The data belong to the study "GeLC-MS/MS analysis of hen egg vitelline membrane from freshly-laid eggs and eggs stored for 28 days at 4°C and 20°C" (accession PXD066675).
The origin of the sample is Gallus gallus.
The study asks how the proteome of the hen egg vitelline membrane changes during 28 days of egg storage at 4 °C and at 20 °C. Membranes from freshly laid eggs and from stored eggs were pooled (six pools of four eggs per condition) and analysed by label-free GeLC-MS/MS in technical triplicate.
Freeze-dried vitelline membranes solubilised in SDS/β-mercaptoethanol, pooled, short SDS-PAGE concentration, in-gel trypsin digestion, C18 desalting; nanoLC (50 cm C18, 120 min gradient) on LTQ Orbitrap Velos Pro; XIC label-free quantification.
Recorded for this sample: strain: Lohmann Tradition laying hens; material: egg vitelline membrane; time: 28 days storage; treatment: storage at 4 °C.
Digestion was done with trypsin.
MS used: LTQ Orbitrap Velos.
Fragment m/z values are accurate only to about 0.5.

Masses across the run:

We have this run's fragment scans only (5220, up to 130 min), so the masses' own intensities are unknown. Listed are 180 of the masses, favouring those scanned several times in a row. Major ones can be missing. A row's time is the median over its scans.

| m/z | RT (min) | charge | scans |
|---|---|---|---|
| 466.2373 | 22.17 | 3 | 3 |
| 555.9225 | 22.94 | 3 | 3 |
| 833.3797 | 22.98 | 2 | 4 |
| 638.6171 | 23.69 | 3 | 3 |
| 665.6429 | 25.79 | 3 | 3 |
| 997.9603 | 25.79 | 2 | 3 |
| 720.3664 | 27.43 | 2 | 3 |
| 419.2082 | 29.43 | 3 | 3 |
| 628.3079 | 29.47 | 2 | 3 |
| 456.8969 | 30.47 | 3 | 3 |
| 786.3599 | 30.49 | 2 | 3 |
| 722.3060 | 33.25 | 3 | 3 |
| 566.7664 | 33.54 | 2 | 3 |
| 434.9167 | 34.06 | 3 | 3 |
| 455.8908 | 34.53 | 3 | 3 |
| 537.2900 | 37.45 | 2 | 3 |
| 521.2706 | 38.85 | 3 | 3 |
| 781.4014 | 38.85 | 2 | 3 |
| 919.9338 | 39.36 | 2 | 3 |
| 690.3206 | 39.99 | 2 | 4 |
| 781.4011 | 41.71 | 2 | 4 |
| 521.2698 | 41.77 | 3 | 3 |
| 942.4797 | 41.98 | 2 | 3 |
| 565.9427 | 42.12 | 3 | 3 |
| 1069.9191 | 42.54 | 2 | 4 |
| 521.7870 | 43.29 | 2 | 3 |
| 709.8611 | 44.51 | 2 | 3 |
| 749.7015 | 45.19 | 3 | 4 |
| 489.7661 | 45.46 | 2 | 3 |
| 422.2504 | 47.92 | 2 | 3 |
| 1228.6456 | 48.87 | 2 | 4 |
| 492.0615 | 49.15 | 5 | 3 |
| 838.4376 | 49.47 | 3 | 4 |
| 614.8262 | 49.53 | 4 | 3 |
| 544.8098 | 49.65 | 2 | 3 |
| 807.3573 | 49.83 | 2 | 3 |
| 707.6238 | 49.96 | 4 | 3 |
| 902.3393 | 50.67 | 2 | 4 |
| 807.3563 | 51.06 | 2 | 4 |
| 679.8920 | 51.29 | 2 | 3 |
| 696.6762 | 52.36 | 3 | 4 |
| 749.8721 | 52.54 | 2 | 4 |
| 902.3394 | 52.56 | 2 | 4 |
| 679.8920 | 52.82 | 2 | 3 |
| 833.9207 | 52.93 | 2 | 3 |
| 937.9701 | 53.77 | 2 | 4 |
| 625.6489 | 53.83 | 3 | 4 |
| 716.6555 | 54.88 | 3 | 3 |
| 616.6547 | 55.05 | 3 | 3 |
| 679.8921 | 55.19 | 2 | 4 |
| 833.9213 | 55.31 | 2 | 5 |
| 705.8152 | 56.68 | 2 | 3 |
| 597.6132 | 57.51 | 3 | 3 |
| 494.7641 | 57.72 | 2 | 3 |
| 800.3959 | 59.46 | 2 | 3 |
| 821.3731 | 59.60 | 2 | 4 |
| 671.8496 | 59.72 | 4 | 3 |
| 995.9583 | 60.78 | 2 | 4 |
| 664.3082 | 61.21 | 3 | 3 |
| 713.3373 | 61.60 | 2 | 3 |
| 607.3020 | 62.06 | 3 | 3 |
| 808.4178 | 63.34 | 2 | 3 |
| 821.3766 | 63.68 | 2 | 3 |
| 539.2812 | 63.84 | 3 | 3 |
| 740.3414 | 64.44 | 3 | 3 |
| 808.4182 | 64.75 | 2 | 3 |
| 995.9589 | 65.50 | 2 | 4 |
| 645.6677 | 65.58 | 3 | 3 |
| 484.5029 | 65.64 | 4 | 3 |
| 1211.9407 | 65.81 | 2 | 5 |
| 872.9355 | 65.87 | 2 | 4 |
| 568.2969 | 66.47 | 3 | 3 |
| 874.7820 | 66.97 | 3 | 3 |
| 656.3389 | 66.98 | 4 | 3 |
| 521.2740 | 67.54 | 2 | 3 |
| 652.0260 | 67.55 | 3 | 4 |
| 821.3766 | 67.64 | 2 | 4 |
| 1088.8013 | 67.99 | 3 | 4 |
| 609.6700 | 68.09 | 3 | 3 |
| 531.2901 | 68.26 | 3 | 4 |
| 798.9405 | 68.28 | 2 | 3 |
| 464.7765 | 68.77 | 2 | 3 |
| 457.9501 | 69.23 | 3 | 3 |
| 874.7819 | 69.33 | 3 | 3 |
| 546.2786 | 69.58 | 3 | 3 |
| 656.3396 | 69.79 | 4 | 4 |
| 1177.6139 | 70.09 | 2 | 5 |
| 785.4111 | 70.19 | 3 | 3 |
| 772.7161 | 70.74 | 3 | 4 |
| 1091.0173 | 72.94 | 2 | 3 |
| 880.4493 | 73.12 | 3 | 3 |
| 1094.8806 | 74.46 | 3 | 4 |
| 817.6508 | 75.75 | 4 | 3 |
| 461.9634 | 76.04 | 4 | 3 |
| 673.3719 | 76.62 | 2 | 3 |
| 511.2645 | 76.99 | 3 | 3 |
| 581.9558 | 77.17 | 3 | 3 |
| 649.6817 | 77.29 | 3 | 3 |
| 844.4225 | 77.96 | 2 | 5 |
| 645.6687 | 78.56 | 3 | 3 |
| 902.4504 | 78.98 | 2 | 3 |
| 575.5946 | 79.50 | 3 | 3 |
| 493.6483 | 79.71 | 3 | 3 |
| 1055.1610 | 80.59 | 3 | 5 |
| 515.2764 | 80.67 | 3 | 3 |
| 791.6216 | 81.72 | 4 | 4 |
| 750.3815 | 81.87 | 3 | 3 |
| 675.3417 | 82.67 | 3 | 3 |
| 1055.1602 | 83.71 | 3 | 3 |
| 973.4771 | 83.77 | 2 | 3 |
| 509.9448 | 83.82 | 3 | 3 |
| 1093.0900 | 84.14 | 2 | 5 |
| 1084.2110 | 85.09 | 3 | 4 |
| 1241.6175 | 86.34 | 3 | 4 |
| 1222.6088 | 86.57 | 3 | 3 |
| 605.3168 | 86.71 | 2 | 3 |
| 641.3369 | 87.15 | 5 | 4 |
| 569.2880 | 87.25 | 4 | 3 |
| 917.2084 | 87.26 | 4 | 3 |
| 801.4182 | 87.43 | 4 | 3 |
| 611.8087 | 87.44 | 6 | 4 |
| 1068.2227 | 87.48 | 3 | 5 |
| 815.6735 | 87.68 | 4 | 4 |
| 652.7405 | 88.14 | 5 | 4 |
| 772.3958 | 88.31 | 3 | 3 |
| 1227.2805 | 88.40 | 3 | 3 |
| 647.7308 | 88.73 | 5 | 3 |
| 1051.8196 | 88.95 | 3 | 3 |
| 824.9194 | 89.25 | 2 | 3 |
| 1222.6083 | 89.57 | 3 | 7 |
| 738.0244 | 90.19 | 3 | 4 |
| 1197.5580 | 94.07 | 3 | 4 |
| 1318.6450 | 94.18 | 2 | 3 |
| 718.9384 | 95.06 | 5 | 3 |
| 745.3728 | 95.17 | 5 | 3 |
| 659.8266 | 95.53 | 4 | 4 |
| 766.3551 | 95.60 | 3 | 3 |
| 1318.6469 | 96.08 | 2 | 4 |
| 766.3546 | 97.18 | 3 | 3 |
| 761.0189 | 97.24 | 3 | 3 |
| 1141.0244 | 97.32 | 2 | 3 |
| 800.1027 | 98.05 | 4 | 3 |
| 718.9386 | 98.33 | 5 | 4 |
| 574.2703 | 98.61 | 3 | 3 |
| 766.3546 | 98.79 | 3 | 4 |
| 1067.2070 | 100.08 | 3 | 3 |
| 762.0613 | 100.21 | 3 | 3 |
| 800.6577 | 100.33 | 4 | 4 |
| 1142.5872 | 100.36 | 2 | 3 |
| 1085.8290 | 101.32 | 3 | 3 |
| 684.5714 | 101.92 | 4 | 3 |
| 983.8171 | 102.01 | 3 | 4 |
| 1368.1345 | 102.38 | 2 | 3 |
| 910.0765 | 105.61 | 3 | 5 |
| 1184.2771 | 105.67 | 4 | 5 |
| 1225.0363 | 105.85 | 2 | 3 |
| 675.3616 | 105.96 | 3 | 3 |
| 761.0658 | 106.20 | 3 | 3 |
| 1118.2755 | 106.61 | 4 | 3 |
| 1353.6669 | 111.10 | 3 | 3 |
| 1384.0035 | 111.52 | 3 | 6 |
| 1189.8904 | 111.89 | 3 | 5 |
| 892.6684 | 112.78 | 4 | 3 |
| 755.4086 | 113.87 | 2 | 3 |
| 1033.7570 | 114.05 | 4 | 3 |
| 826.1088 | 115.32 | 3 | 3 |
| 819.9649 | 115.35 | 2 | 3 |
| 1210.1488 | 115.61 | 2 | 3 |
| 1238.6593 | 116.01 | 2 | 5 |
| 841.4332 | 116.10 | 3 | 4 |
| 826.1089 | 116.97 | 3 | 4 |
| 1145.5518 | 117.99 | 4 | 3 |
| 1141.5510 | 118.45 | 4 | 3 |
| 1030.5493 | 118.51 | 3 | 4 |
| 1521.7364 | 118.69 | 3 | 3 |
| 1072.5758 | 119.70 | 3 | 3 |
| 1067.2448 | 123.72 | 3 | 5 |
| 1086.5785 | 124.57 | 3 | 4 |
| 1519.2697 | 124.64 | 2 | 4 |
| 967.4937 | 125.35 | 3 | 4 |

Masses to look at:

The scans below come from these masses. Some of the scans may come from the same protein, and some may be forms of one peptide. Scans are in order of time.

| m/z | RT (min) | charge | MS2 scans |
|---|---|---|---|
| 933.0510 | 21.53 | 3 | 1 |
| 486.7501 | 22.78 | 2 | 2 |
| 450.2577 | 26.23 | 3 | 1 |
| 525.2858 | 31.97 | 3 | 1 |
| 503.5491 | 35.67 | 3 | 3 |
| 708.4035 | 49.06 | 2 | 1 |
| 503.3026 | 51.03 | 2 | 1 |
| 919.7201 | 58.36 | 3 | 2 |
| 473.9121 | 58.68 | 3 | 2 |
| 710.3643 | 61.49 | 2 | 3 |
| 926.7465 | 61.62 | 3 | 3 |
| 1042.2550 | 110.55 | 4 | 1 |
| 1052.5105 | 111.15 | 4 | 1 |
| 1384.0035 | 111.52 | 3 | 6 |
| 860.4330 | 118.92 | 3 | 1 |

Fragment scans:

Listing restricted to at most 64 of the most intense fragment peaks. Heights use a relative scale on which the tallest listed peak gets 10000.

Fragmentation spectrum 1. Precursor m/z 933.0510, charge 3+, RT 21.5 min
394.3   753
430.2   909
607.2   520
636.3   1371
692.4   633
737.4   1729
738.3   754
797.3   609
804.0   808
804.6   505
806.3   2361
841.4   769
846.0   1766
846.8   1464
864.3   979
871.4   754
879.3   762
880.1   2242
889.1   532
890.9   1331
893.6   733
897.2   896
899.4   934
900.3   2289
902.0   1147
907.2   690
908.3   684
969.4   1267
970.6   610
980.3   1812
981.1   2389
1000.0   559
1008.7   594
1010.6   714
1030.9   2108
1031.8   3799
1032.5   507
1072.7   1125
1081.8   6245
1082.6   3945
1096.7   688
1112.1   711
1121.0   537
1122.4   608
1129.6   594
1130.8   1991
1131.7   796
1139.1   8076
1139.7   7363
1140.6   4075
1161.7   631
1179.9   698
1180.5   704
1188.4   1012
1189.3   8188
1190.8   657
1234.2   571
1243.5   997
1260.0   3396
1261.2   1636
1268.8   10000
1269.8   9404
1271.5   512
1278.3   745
Proposed peptides:
- TC[Carbamidomethyl]C[Carbamidomethyl]VDTTSDFHTC[Carbamidomethyl]QDKGGHC[Carbamidomethyl]VSPK, probability 99%
Protein: Gallinacin-11 (GAL11, Q6IV20)
Fragment annotation: 430.2 = y4, 636.3 = b5, 737.4 = b6 or y13^2+, 806.3 = y14^2+, 841.4 = y8, 899.4 = y23^3+, 969.4 = y9, 970.6 = y9 isotope, 980.3 = y17^2+, 1030.9 = y18^2+, 1072.7 = y19-18^2+, 1081.8 = y19^2+, 1139.1 = y20^2+, 1188.4 = y21^2+, 1234.2 = b21^2+, 1268.8 = y22^2+

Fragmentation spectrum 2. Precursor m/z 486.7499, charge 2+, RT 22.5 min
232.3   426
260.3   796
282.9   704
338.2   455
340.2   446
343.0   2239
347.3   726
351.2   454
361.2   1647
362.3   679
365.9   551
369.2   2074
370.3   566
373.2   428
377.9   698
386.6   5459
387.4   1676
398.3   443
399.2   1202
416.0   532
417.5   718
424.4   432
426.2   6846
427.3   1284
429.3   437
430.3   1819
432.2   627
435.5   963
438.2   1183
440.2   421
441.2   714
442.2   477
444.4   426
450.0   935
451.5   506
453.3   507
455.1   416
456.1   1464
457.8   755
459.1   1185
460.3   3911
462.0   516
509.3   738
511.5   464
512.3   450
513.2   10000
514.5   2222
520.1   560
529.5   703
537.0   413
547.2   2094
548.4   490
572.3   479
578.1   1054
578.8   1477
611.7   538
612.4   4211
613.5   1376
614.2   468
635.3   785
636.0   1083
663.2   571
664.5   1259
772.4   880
Proposed peptides:
- LSC[Carbamidomethyl]VSPPGR, probability 99%
Protein: Zona pellucida glycoprotein 1 (ZP1, A0A8V0Z7G6)
Fragment annotation: 232.3 = y2, 343.0 = b3-18, 361.2 = b3, 386.6 = y7^2+, 426.2 = y4, 427.3 = y4 isotope, 430.3 = y8^2+, 460.3 = b4, 513.2 = y5, 547.2 = b5, 548.4 = b5 isotope, 612.4 = y6, 613.5 = y6 isotope, 772.4 = y7

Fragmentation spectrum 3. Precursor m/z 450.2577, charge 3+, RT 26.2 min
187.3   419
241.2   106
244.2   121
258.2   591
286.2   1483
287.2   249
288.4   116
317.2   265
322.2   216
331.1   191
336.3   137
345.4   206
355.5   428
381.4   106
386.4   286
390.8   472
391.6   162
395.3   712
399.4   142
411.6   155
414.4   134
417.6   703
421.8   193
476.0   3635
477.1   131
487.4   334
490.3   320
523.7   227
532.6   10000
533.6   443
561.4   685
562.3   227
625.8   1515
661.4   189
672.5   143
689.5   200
Proposed peptides:
- VWIGLHRPAGSR, probability 99%
Protein: Ovocleidin-17 (Q9PRS8)
Fragment annotation: 258.2 = a2, 286.2 = b2, 322.2 = y6^2+, 390.8 = y7^2+, 476.0 = y9^2+, 487.4 = y5, 532.6 = y10^2+, 625.8 = y11^2+

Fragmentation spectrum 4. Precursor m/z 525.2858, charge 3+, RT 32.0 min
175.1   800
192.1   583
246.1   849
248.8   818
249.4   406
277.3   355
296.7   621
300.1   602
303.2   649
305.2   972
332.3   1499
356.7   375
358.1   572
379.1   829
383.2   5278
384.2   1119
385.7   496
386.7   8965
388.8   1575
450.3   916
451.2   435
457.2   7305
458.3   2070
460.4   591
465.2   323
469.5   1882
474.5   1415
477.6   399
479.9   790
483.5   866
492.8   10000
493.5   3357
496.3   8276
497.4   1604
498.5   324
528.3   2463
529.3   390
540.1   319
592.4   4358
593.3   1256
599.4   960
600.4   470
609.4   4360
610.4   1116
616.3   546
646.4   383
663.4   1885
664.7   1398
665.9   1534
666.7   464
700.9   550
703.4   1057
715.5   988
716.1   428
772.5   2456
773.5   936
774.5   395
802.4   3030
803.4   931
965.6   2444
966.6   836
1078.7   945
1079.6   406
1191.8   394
Proposed peptides:
- GSVTRDSVYILHAR, probability 99%
Protein: Zona pellucida glycoprotein 1 (ZP1, A0A8V0Z7G6)
Fragment annotation: 175.1 = y1, 192.1 = y3^2+, 246.1 = y2, 248.8 = y4^2+, 305.2 = y5^2+, 383.2 = y3, 384.2 = y3 isotope, 386.7 = y6^2+, 474.5 = b9-18^2+, 479.9 = y8^2+, 483.5 = b9^2+, 496.3 = y4, 497.4 = y4 isotope, 528.3 = y9-18^2+, 540.1 = b10^2+, 592.4 = y5-17, 593.3 = y5-17 isotope, 599.4 = b6-17, 600.4 = b6-17 isotope, 609.4 = y5, 610.4 = y5 isotope, 616.3 = b6, 665.9 = y11^2+, 703.4 = b7, 715.5 = y12^2+, 772.5 = y6, 773.5 = y6 isotope, 802.4 = b8, 803.4 = b8 isotope, 965.6 = b9, 966.6 = b9 isotope, 1078.7 = b10, 1079.6 = b10 isotope, 1191.8 = b11

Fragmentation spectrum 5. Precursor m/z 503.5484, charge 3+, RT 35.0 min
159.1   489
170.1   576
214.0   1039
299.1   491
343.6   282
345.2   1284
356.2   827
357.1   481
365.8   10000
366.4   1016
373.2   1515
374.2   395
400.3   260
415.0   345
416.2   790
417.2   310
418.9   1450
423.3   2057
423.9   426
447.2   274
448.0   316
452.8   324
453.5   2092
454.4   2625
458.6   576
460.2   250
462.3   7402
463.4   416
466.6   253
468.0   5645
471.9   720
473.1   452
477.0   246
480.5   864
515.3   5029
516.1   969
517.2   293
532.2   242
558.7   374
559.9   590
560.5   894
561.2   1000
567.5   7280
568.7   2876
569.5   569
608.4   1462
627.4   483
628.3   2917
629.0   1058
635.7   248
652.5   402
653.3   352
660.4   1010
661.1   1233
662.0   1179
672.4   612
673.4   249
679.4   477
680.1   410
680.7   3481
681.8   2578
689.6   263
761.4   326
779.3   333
Proposed peptides: none found

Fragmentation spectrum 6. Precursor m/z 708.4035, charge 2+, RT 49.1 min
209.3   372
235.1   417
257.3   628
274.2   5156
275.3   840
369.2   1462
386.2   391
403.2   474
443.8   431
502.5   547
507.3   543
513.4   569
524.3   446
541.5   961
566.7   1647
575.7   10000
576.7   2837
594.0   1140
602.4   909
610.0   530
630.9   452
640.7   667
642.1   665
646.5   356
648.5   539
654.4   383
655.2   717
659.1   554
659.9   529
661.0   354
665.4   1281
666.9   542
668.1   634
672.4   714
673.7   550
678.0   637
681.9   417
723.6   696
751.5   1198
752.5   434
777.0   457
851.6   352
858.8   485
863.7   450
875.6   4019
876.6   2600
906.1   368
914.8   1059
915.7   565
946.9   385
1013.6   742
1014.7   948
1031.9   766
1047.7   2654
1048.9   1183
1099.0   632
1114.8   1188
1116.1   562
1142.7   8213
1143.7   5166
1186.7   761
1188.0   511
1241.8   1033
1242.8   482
Proposed peptides: unknown

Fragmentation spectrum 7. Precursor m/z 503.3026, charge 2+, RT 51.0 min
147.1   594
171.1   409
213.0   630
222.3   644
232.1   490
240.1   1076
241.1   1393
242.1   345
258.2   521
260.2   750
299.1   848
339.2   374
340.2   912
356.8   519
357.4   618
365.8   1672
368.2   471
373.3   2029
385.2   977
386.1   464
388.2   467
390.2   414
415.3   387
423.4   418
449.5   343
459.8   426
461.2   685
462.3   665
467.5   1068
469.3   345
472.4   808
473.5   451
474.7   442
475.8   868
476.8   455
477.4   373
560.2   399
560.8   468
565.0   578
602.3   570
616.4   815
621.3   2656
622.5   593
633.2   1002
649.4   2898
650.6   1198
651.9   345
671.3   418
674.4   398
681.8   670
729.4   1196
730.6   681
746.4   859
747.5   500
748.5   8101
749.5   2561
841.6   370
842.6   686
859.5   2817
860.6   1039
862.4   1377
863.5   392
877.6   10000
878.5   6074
Proposed peptides:
- KEVFELLK, probability 98%
Protein: Uromodulin (UMOD, A0A8V0ZX78)
Fragment annotation: 147.1 = y1, 240.1 = b2-18, 241.1 = b2-17, 258.2 = b2, 260.2 = y2, 339.2 = b3-18, 340.2 = b3-17, 373.3 = y3, 616.4 = b5-17, 633.2 = b5, 649.4 = y5, 650.6 = y5 isotope, 729.4 = b6-17, 730.6 = b6-17 isotope, 746.4 = b6, 747.5 = b6 isotope, 748.5 = y6, 749.5 = y6 isotope, 841.6 = b7-18, 859.5 = b7, 860.6 = b7 isotope, 877.6 = y7, 878.5 = y7 isotope

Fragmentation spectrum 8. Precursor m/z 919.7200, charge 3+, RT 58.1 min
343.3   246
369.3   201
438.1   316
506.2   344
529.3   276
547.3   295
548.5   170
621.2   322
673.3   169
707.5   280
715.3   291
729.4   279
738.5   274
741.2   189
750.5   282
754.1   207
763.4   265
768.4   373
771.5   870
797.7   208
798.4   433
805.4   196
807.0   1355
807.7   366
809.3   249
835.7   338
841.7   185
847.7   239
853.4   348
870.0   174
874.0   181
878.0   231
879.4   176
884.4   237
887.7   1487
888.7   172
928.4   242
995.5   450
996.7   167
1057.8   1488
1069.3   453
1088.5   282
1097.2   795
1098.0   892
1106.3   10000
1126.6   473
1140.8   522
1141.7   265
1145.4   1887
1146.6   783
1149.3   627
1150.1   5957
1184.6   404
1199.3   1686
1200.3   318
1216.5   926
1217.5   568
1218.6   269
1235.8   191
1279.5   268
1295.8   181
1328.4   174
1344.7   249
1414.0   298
Proposed peptides:
- LSC[Carbamidomethyl]VSPPGRDAC[Carbamidomethyl]LQAGC[Carbamidomethyl]C[Carbamidomethyl]FDDTDR, probability 99%
Protein: Zona pellucida glycoprotein 1 (ZP1, A0A8V0Z7G6)
Fragment annotation: 343.3 = b3-18, 506.2 = y4, 529.3 = b5-18, 547.3 = b5, 621.2 = y5, 707.5 = b13^2+, 729.4 = y12^2+, 768.4 = y6, 771.5 = b14^2+, 798.4 = b8, 807.0 = b15^2+, 809.3 = y13^2+, 928.4 = y7, 995.5 = b18^2+, 1057.8 = y18^2+, 1088.5 = y8, 1106.3 = y19^2+, 1126.6 = b20^2+, 1145.4 = y9, 1146.6 = y9 isotope, 1199.3 = y21^2+, 1216.5 = y10, 1217.5 = y10 isotope, 1344.7 = y11

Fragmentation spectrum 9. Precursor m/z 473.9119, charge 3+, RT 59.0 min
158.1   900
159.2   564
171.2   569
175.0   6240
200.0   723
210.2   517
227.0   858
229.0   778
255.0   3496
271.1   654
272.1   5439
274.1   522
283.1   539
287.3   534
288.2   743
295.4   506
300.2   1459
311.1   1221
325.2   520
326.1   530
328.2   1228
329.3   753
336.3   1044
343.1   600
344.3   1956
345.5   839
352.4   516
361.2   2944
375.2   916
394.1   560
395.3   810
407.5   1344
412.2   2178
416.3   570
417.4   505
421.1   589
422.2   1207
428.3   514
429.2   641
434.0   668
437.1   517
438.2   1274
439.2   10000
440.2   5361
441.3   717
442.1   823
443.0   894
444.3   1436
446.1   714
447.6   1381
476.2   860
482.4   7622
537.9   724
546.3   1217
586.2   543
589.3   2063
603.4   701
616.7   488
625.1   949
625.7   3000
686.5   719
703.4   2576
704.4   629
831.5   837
Proposed peptides:
- GLSAQPYNLDSVR, probability 99%
Protein: Zona pellucida glycoprotein 1 (ZP1, A0A8V0Z7G6)
Fragment annotation: 158.1 = y1-17, 171.2 = b2, 175.0 = y1, 274.1 = y2, 311.1 = b4-18, 352.4 = y6^2+, 361.2 = y3, 416.3 = b8^2+, 439.2 = b5-18, 476.2 = y4, 482.4 = y8^2+, 546.3 = y9^2+, 589.3 = y5, 625.7 = y11^2+, 703.4 = y6, 704.4 = y6 isotope, 831.5 = b8

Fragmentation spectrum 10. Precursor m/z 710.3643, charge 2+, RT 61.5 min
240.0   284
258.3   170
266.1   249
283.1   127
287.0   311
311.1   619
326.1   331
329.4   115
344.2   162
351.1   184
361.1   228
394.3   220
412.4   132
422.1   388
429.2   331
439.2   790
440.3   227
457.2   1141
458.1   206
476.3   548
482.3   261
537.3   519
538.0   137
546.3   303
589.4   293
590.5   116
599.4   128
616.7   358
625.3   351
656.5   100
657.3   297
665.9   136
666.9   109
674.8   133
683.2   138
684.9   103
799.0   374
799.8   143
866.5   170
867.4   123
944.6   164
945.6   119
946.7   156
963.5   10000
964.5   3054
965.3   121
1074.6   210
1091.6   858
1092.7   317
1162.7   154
The same neutral mass as scan 9, in a different charge state, but 3 min later. The peaks in common include scan 9's y3, y4, y5, y8^2+, y9^2+ and y11^2+.
Proposed peptides:
- GLSAQPYNLDSVR, probability 99%
Protein: Zona pellucida glycoprotein 1 (ZP1, A0A8V0Z7G6)
Fragment annotation: 240.0 = b3-18, 311.1 = b4-18, 361.1 = y3, 429.2 = a5, 439.2 = b5-18, 457.2 = b5, 458.1 = b5 isotope, 476.3 = y4, 482.3 = y8^2+, 537.3 = b6-17, 546.3 = y9^2+, 589.4 = y5, 590.5 = y5 isotope, 625.3 = y11^2+, 963.5 = y8, 964.5 = y8 isotope, 1074.6 = y9-17, 1091.6 = y9, 1092.7 = y9 isotope

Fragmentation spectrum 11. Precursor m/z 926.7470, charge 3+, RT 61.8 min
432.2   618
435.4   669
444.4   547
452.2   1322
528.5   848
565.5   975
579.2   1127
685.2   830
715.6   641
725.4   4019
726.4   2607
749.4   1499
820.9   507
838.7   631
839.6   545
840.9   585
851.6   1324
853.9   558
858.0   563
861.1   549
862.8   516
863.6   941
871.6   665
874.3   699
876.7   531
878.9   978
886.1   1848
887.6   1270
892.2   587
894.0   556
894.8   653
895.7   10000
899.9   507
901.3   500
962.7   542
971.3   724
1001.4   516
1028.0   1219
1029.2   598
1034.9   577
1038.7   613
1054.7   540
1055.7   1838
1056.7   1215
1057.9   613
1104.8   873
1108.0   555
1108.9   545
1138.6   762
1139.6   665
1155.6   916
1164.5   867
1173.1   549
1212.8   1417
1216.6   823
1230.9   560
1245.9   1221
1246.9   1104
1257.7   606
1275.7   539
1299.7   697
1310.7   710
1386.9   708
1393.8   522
Proposed peptides:
- NLKPVC[Carbamidomethyl]GTDGSTYSNEC[Carbamidomethyl]GIC[Carbamidomethyl]LYNR, probability 90%
Protein: Ovoinhibitor (SPINK5, P10184)
Fragment annotation: 452.2 = y3, 528.5 = y8^2+, 565.5 = y4, 725.4 = y5, 838.7 = y6, 862.8 = b16^2+, 895.7 = y7, 971.3 = b18^2+, 1055.7 = y8, 1056.7 = y8 isotope, 1230.9 = b12, 1245.9 = b22^2+, 1393.8 = b13

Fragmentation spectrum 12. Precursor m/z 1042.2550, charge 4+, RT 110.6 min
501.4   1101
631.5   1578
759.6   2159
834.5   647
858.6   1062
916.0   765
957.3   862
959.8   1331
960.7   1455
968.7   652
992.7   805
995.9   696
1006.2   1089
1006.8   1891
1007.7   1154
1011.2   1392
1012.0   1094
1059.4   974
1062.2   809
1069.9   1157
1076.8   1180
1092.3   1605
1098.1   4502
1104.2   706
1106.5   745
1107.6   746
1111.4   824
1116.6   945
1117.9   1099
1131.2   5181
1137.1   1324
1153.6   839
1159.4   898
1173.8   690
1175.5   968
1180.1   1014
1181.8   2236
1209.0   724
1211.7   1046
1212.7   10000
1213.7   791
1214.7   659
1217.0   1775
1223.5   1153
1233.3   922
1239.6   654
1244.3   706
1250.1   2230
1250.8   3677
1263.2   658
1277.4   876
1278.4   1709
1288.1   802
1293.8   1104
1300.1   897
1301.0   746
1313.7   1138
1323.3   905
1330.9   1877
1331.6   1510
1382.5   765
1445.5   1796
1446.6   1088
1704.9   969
Proposed peptides:
- LASTQP[Oxidation]GC[Carbamidomethyl]QPTQTTDAFVLFHFPVTQC[Carbamidomethyl]GTTVQVIEDR, probability 30%
- another sequence or form, probability 70%
Protein: Zona pellucida glycoprotein 1 (ZP1, A0A8V0Z7G6), if the peptide is right
Fragment annotation: 501.4 = b5, 631.5 = y5, 759.6 = y6, 858.6 = y7, 959.8 = y8, 960.7 = b18^2+, 1117.9 = y10, 1159.4 = b21^2+, 1173.8 = y20^2+, 1330.9 = b24^2+, 1445.5 = b26^2+

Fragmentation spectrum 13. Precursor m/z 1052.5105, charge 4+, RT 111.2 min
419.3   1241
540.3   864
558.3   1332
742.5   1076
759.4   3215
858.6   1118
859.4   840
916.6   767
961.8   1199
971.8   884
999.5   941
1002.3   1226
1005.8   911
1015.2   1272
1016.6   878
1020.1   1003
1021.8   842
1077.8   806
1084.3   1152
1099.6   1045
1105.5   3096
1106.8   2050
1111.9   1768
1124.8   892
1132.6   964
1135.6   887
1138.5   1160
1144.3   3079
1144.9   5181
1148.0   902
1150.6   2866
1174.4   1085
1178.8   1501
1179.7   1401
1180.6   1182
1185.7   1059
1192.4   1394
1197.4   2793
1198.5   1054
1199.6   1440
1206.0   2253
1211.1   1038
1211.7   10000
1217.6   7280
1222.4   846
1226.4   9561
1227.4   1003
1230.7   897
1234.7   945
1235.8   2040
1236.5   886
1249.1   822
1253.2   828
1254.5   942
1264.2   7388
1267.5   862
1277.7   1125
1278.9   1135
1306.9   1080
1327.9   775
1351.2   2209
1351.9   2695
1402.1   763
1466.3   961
Proposed peptides:
- [Carbamidomethyl]-LASTQPGC[Carbamidomethyl]QPTQTTDAFVLFHFPVTQC[Carbamidomethyl]GTTVQVIEDR, probability 35%
- another sequence or form, probability 65%
Protein: Zona pellucida glycoprotein 1 (ZP1, A0A8V0Z7G6), if the peptide is right
Fragment annotation: 419.3 = y3, 540.3 = b5-18, 558.3 = b5, 742.5 = y6-17, 759.4 = y6, 858.6 = y7, 916.6 = y16-18^2+, 1099.6 = y10-18, 1217.6 = y32^3+, 1253.2 = b22^2+, 1277.7 = y11, 1278.9 = y11 isotope, 1351.2 = b24^2+, 1402.1 = b25^2+

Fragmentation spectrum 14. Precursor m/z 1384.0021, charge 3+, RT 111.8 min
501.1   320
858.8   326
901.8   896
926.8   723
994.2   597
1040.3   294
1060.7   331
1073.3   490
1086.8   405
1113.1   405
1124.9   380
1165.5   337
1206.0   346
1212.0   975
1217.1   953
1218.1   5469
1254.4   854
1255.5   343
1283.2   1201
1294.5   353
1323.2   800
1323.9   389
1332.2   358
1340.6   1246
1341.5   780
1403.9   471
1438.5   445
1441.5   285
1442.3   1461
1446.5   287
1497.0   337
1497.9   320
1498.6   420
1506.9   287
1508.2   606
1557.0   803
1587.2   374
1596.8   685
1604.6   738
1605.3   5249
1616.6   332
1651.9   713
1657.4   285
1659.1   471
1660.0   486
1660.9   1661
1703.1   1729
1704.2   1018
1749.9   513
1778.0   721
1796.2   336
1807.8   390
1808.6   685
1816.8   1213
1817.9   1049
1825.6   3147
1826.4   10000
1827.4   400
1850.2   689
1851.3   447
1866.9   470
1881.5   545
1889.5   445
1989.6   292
Proposed peptides:
- LASTQPGC[Carbamidomethyl]QPTQTTDAFVLFHFPVTQC[Carbamidomethyl]GTTVQVIEDR, probability 90%
Protein: Zona pellucida glycoprotein 1 (ZP1, A0A8V0Z7G6)
Fragment annotation: 501.1 = b5, 994.2 = y17^2+, 1040.3 = b10, 1060.7 = y9, 1254.4 = y33-17^3+ or y33-18^3+, 1340.6 = y23^2+ or y36-18^3+, 1441.5 = y25^2+, 1506.9 = y13, 1508.2 = b27-18^2+, 1604.6 = y28^2+, 1703.1 = y15, 1704.2 = y15 isotope, 1816.8 = y32-18^2+ or y32-17^2+, 1825.6 = y32^2+, 1889.5 = y33^2+

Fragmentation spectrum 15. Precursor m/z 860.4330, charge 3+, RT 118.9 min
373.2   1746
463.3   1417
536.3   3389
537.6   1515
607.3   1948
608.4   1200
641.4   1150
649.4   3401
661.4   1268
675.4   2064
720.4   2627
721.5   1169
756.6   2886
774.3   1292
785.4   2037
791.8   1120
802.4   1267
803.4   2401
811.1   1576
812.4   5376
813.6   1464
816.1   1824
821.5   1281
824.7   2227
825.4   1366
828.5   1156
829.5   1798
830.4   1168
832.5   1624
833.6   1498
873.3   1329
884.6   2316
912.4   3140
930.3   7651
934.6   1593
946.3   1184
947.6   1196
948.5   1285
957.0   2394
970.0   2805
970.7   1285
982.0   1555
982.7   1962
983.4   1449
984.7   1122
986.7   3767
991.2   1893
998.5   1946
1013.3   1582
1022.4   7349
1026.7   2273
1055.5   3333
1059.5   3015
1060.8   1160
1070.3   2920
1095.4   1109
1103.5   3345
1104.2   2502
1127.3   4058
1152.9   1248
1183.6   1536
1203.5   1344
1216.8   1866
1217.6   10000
Proposed peptides:
- TLILSLDPVTVEDQGWYWC[Carbamidomethyl]GVK, probability 99%
Protein: Polymeric immunoglobulin receptor (PIGR, A0A8V1ACV0)
Fragment annotation: 463.3 = y4, 641.4 = b6 or b12^2+, 649.4 = y5, 756.6 = b7, 791.8 = b15^2+, 812.4 = y6, 813.6 = y6 isotope, 884.6 = b16^2+, 912.4 = y15^2+, 934.6 = b9-18, 970.0 = y16^2+, 998.5 = y7, 1026.7 = y17^2+, 1055.5 = y8, 1059.5 = b18^2+, 1070.3 = y18^2+, 1183.6 = y9, 1217.6 = b21^2+

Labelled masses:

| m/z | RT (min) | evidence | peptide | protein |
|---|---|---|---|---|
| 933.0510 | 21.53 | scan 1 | TC[Carbamidomethyl]C[Carbamidomethyl]VDTTSDFHTC[Carbamidomethyl]QDKGGHC[Carbamidomethyl]VSPK | GAL11 |
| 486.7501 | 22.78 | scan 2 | LSC[Carbamidomethyl]VSPPGR | ZP1 |
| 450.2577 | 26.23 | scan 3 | VWIGLHRPAGSR | Ovocleidin-17 (Q9PRS8) |
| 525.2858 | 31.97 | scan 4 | GSVTRDSVYILHAR | ZP1 |
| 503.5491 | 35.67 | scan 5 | unassigned | - |
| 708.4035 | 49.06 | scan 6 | unassigned | - |
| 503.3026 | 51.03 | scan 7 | KEVFELLK | UMOD |
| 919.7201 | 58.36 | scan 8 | LSC[Carbamidomethyl]VSPPGRDAC[Carbamidomethyl]LQAGC[Carbamidomethyl]C[Carbamidomethyl]FDDTDR | ZP1 |
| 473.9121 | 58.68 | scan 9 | GLSAQPYNLDSVR | ZP1 |
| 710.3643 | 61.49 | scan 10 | GLSAQPYNLDSVR | ZP1 |
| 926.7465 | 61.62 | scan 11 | NLKPVC[Carbamidomethyl]GTDGSTYSNEC[Carbamidomethyl]GIC[Carbamidomethyl]LYNR | SPINK5 |
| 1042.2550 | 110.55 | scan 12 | LASTQP[Oxidation]GC[Carbamidomethyl]QPTQTTDAFVLFHFPVTQC[Carbamidomethyl]GTTVQVIEDR (only a guess) | ZP1, if the peptide is right |
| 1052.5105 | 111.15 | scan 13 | [Carbamidomethyl]-LASTQPGC[Carbamidomethyl]QPTQTTDAFVLFHFPVTQC[Carbamidomethyl]GTTVQVIEDR (only a guess) | ZP1, if the peptide is right |
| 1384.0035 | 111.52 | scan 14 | LASTQPGC[Carbamidomethyl]QPTQTTDAFVLFHFPVTQC[Carbamidomethyl]GTTVQVIEDR | ZP1 |
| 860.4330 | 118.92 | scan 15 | TLILSLDPVTVEDQGWYWC[Carbamidomethyl]GVK | PIGR |

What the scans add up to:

- Scans 2, 4, 8, 9, 10 and 14: 5 peptides of Zona pellucida glycoprotein 1 (ZP1, A0A8V0Z7G6). These scans cover residues 655-678, 705-754 and 773-786 of its 1100 residues. Scans 12 and 13 may belong here too.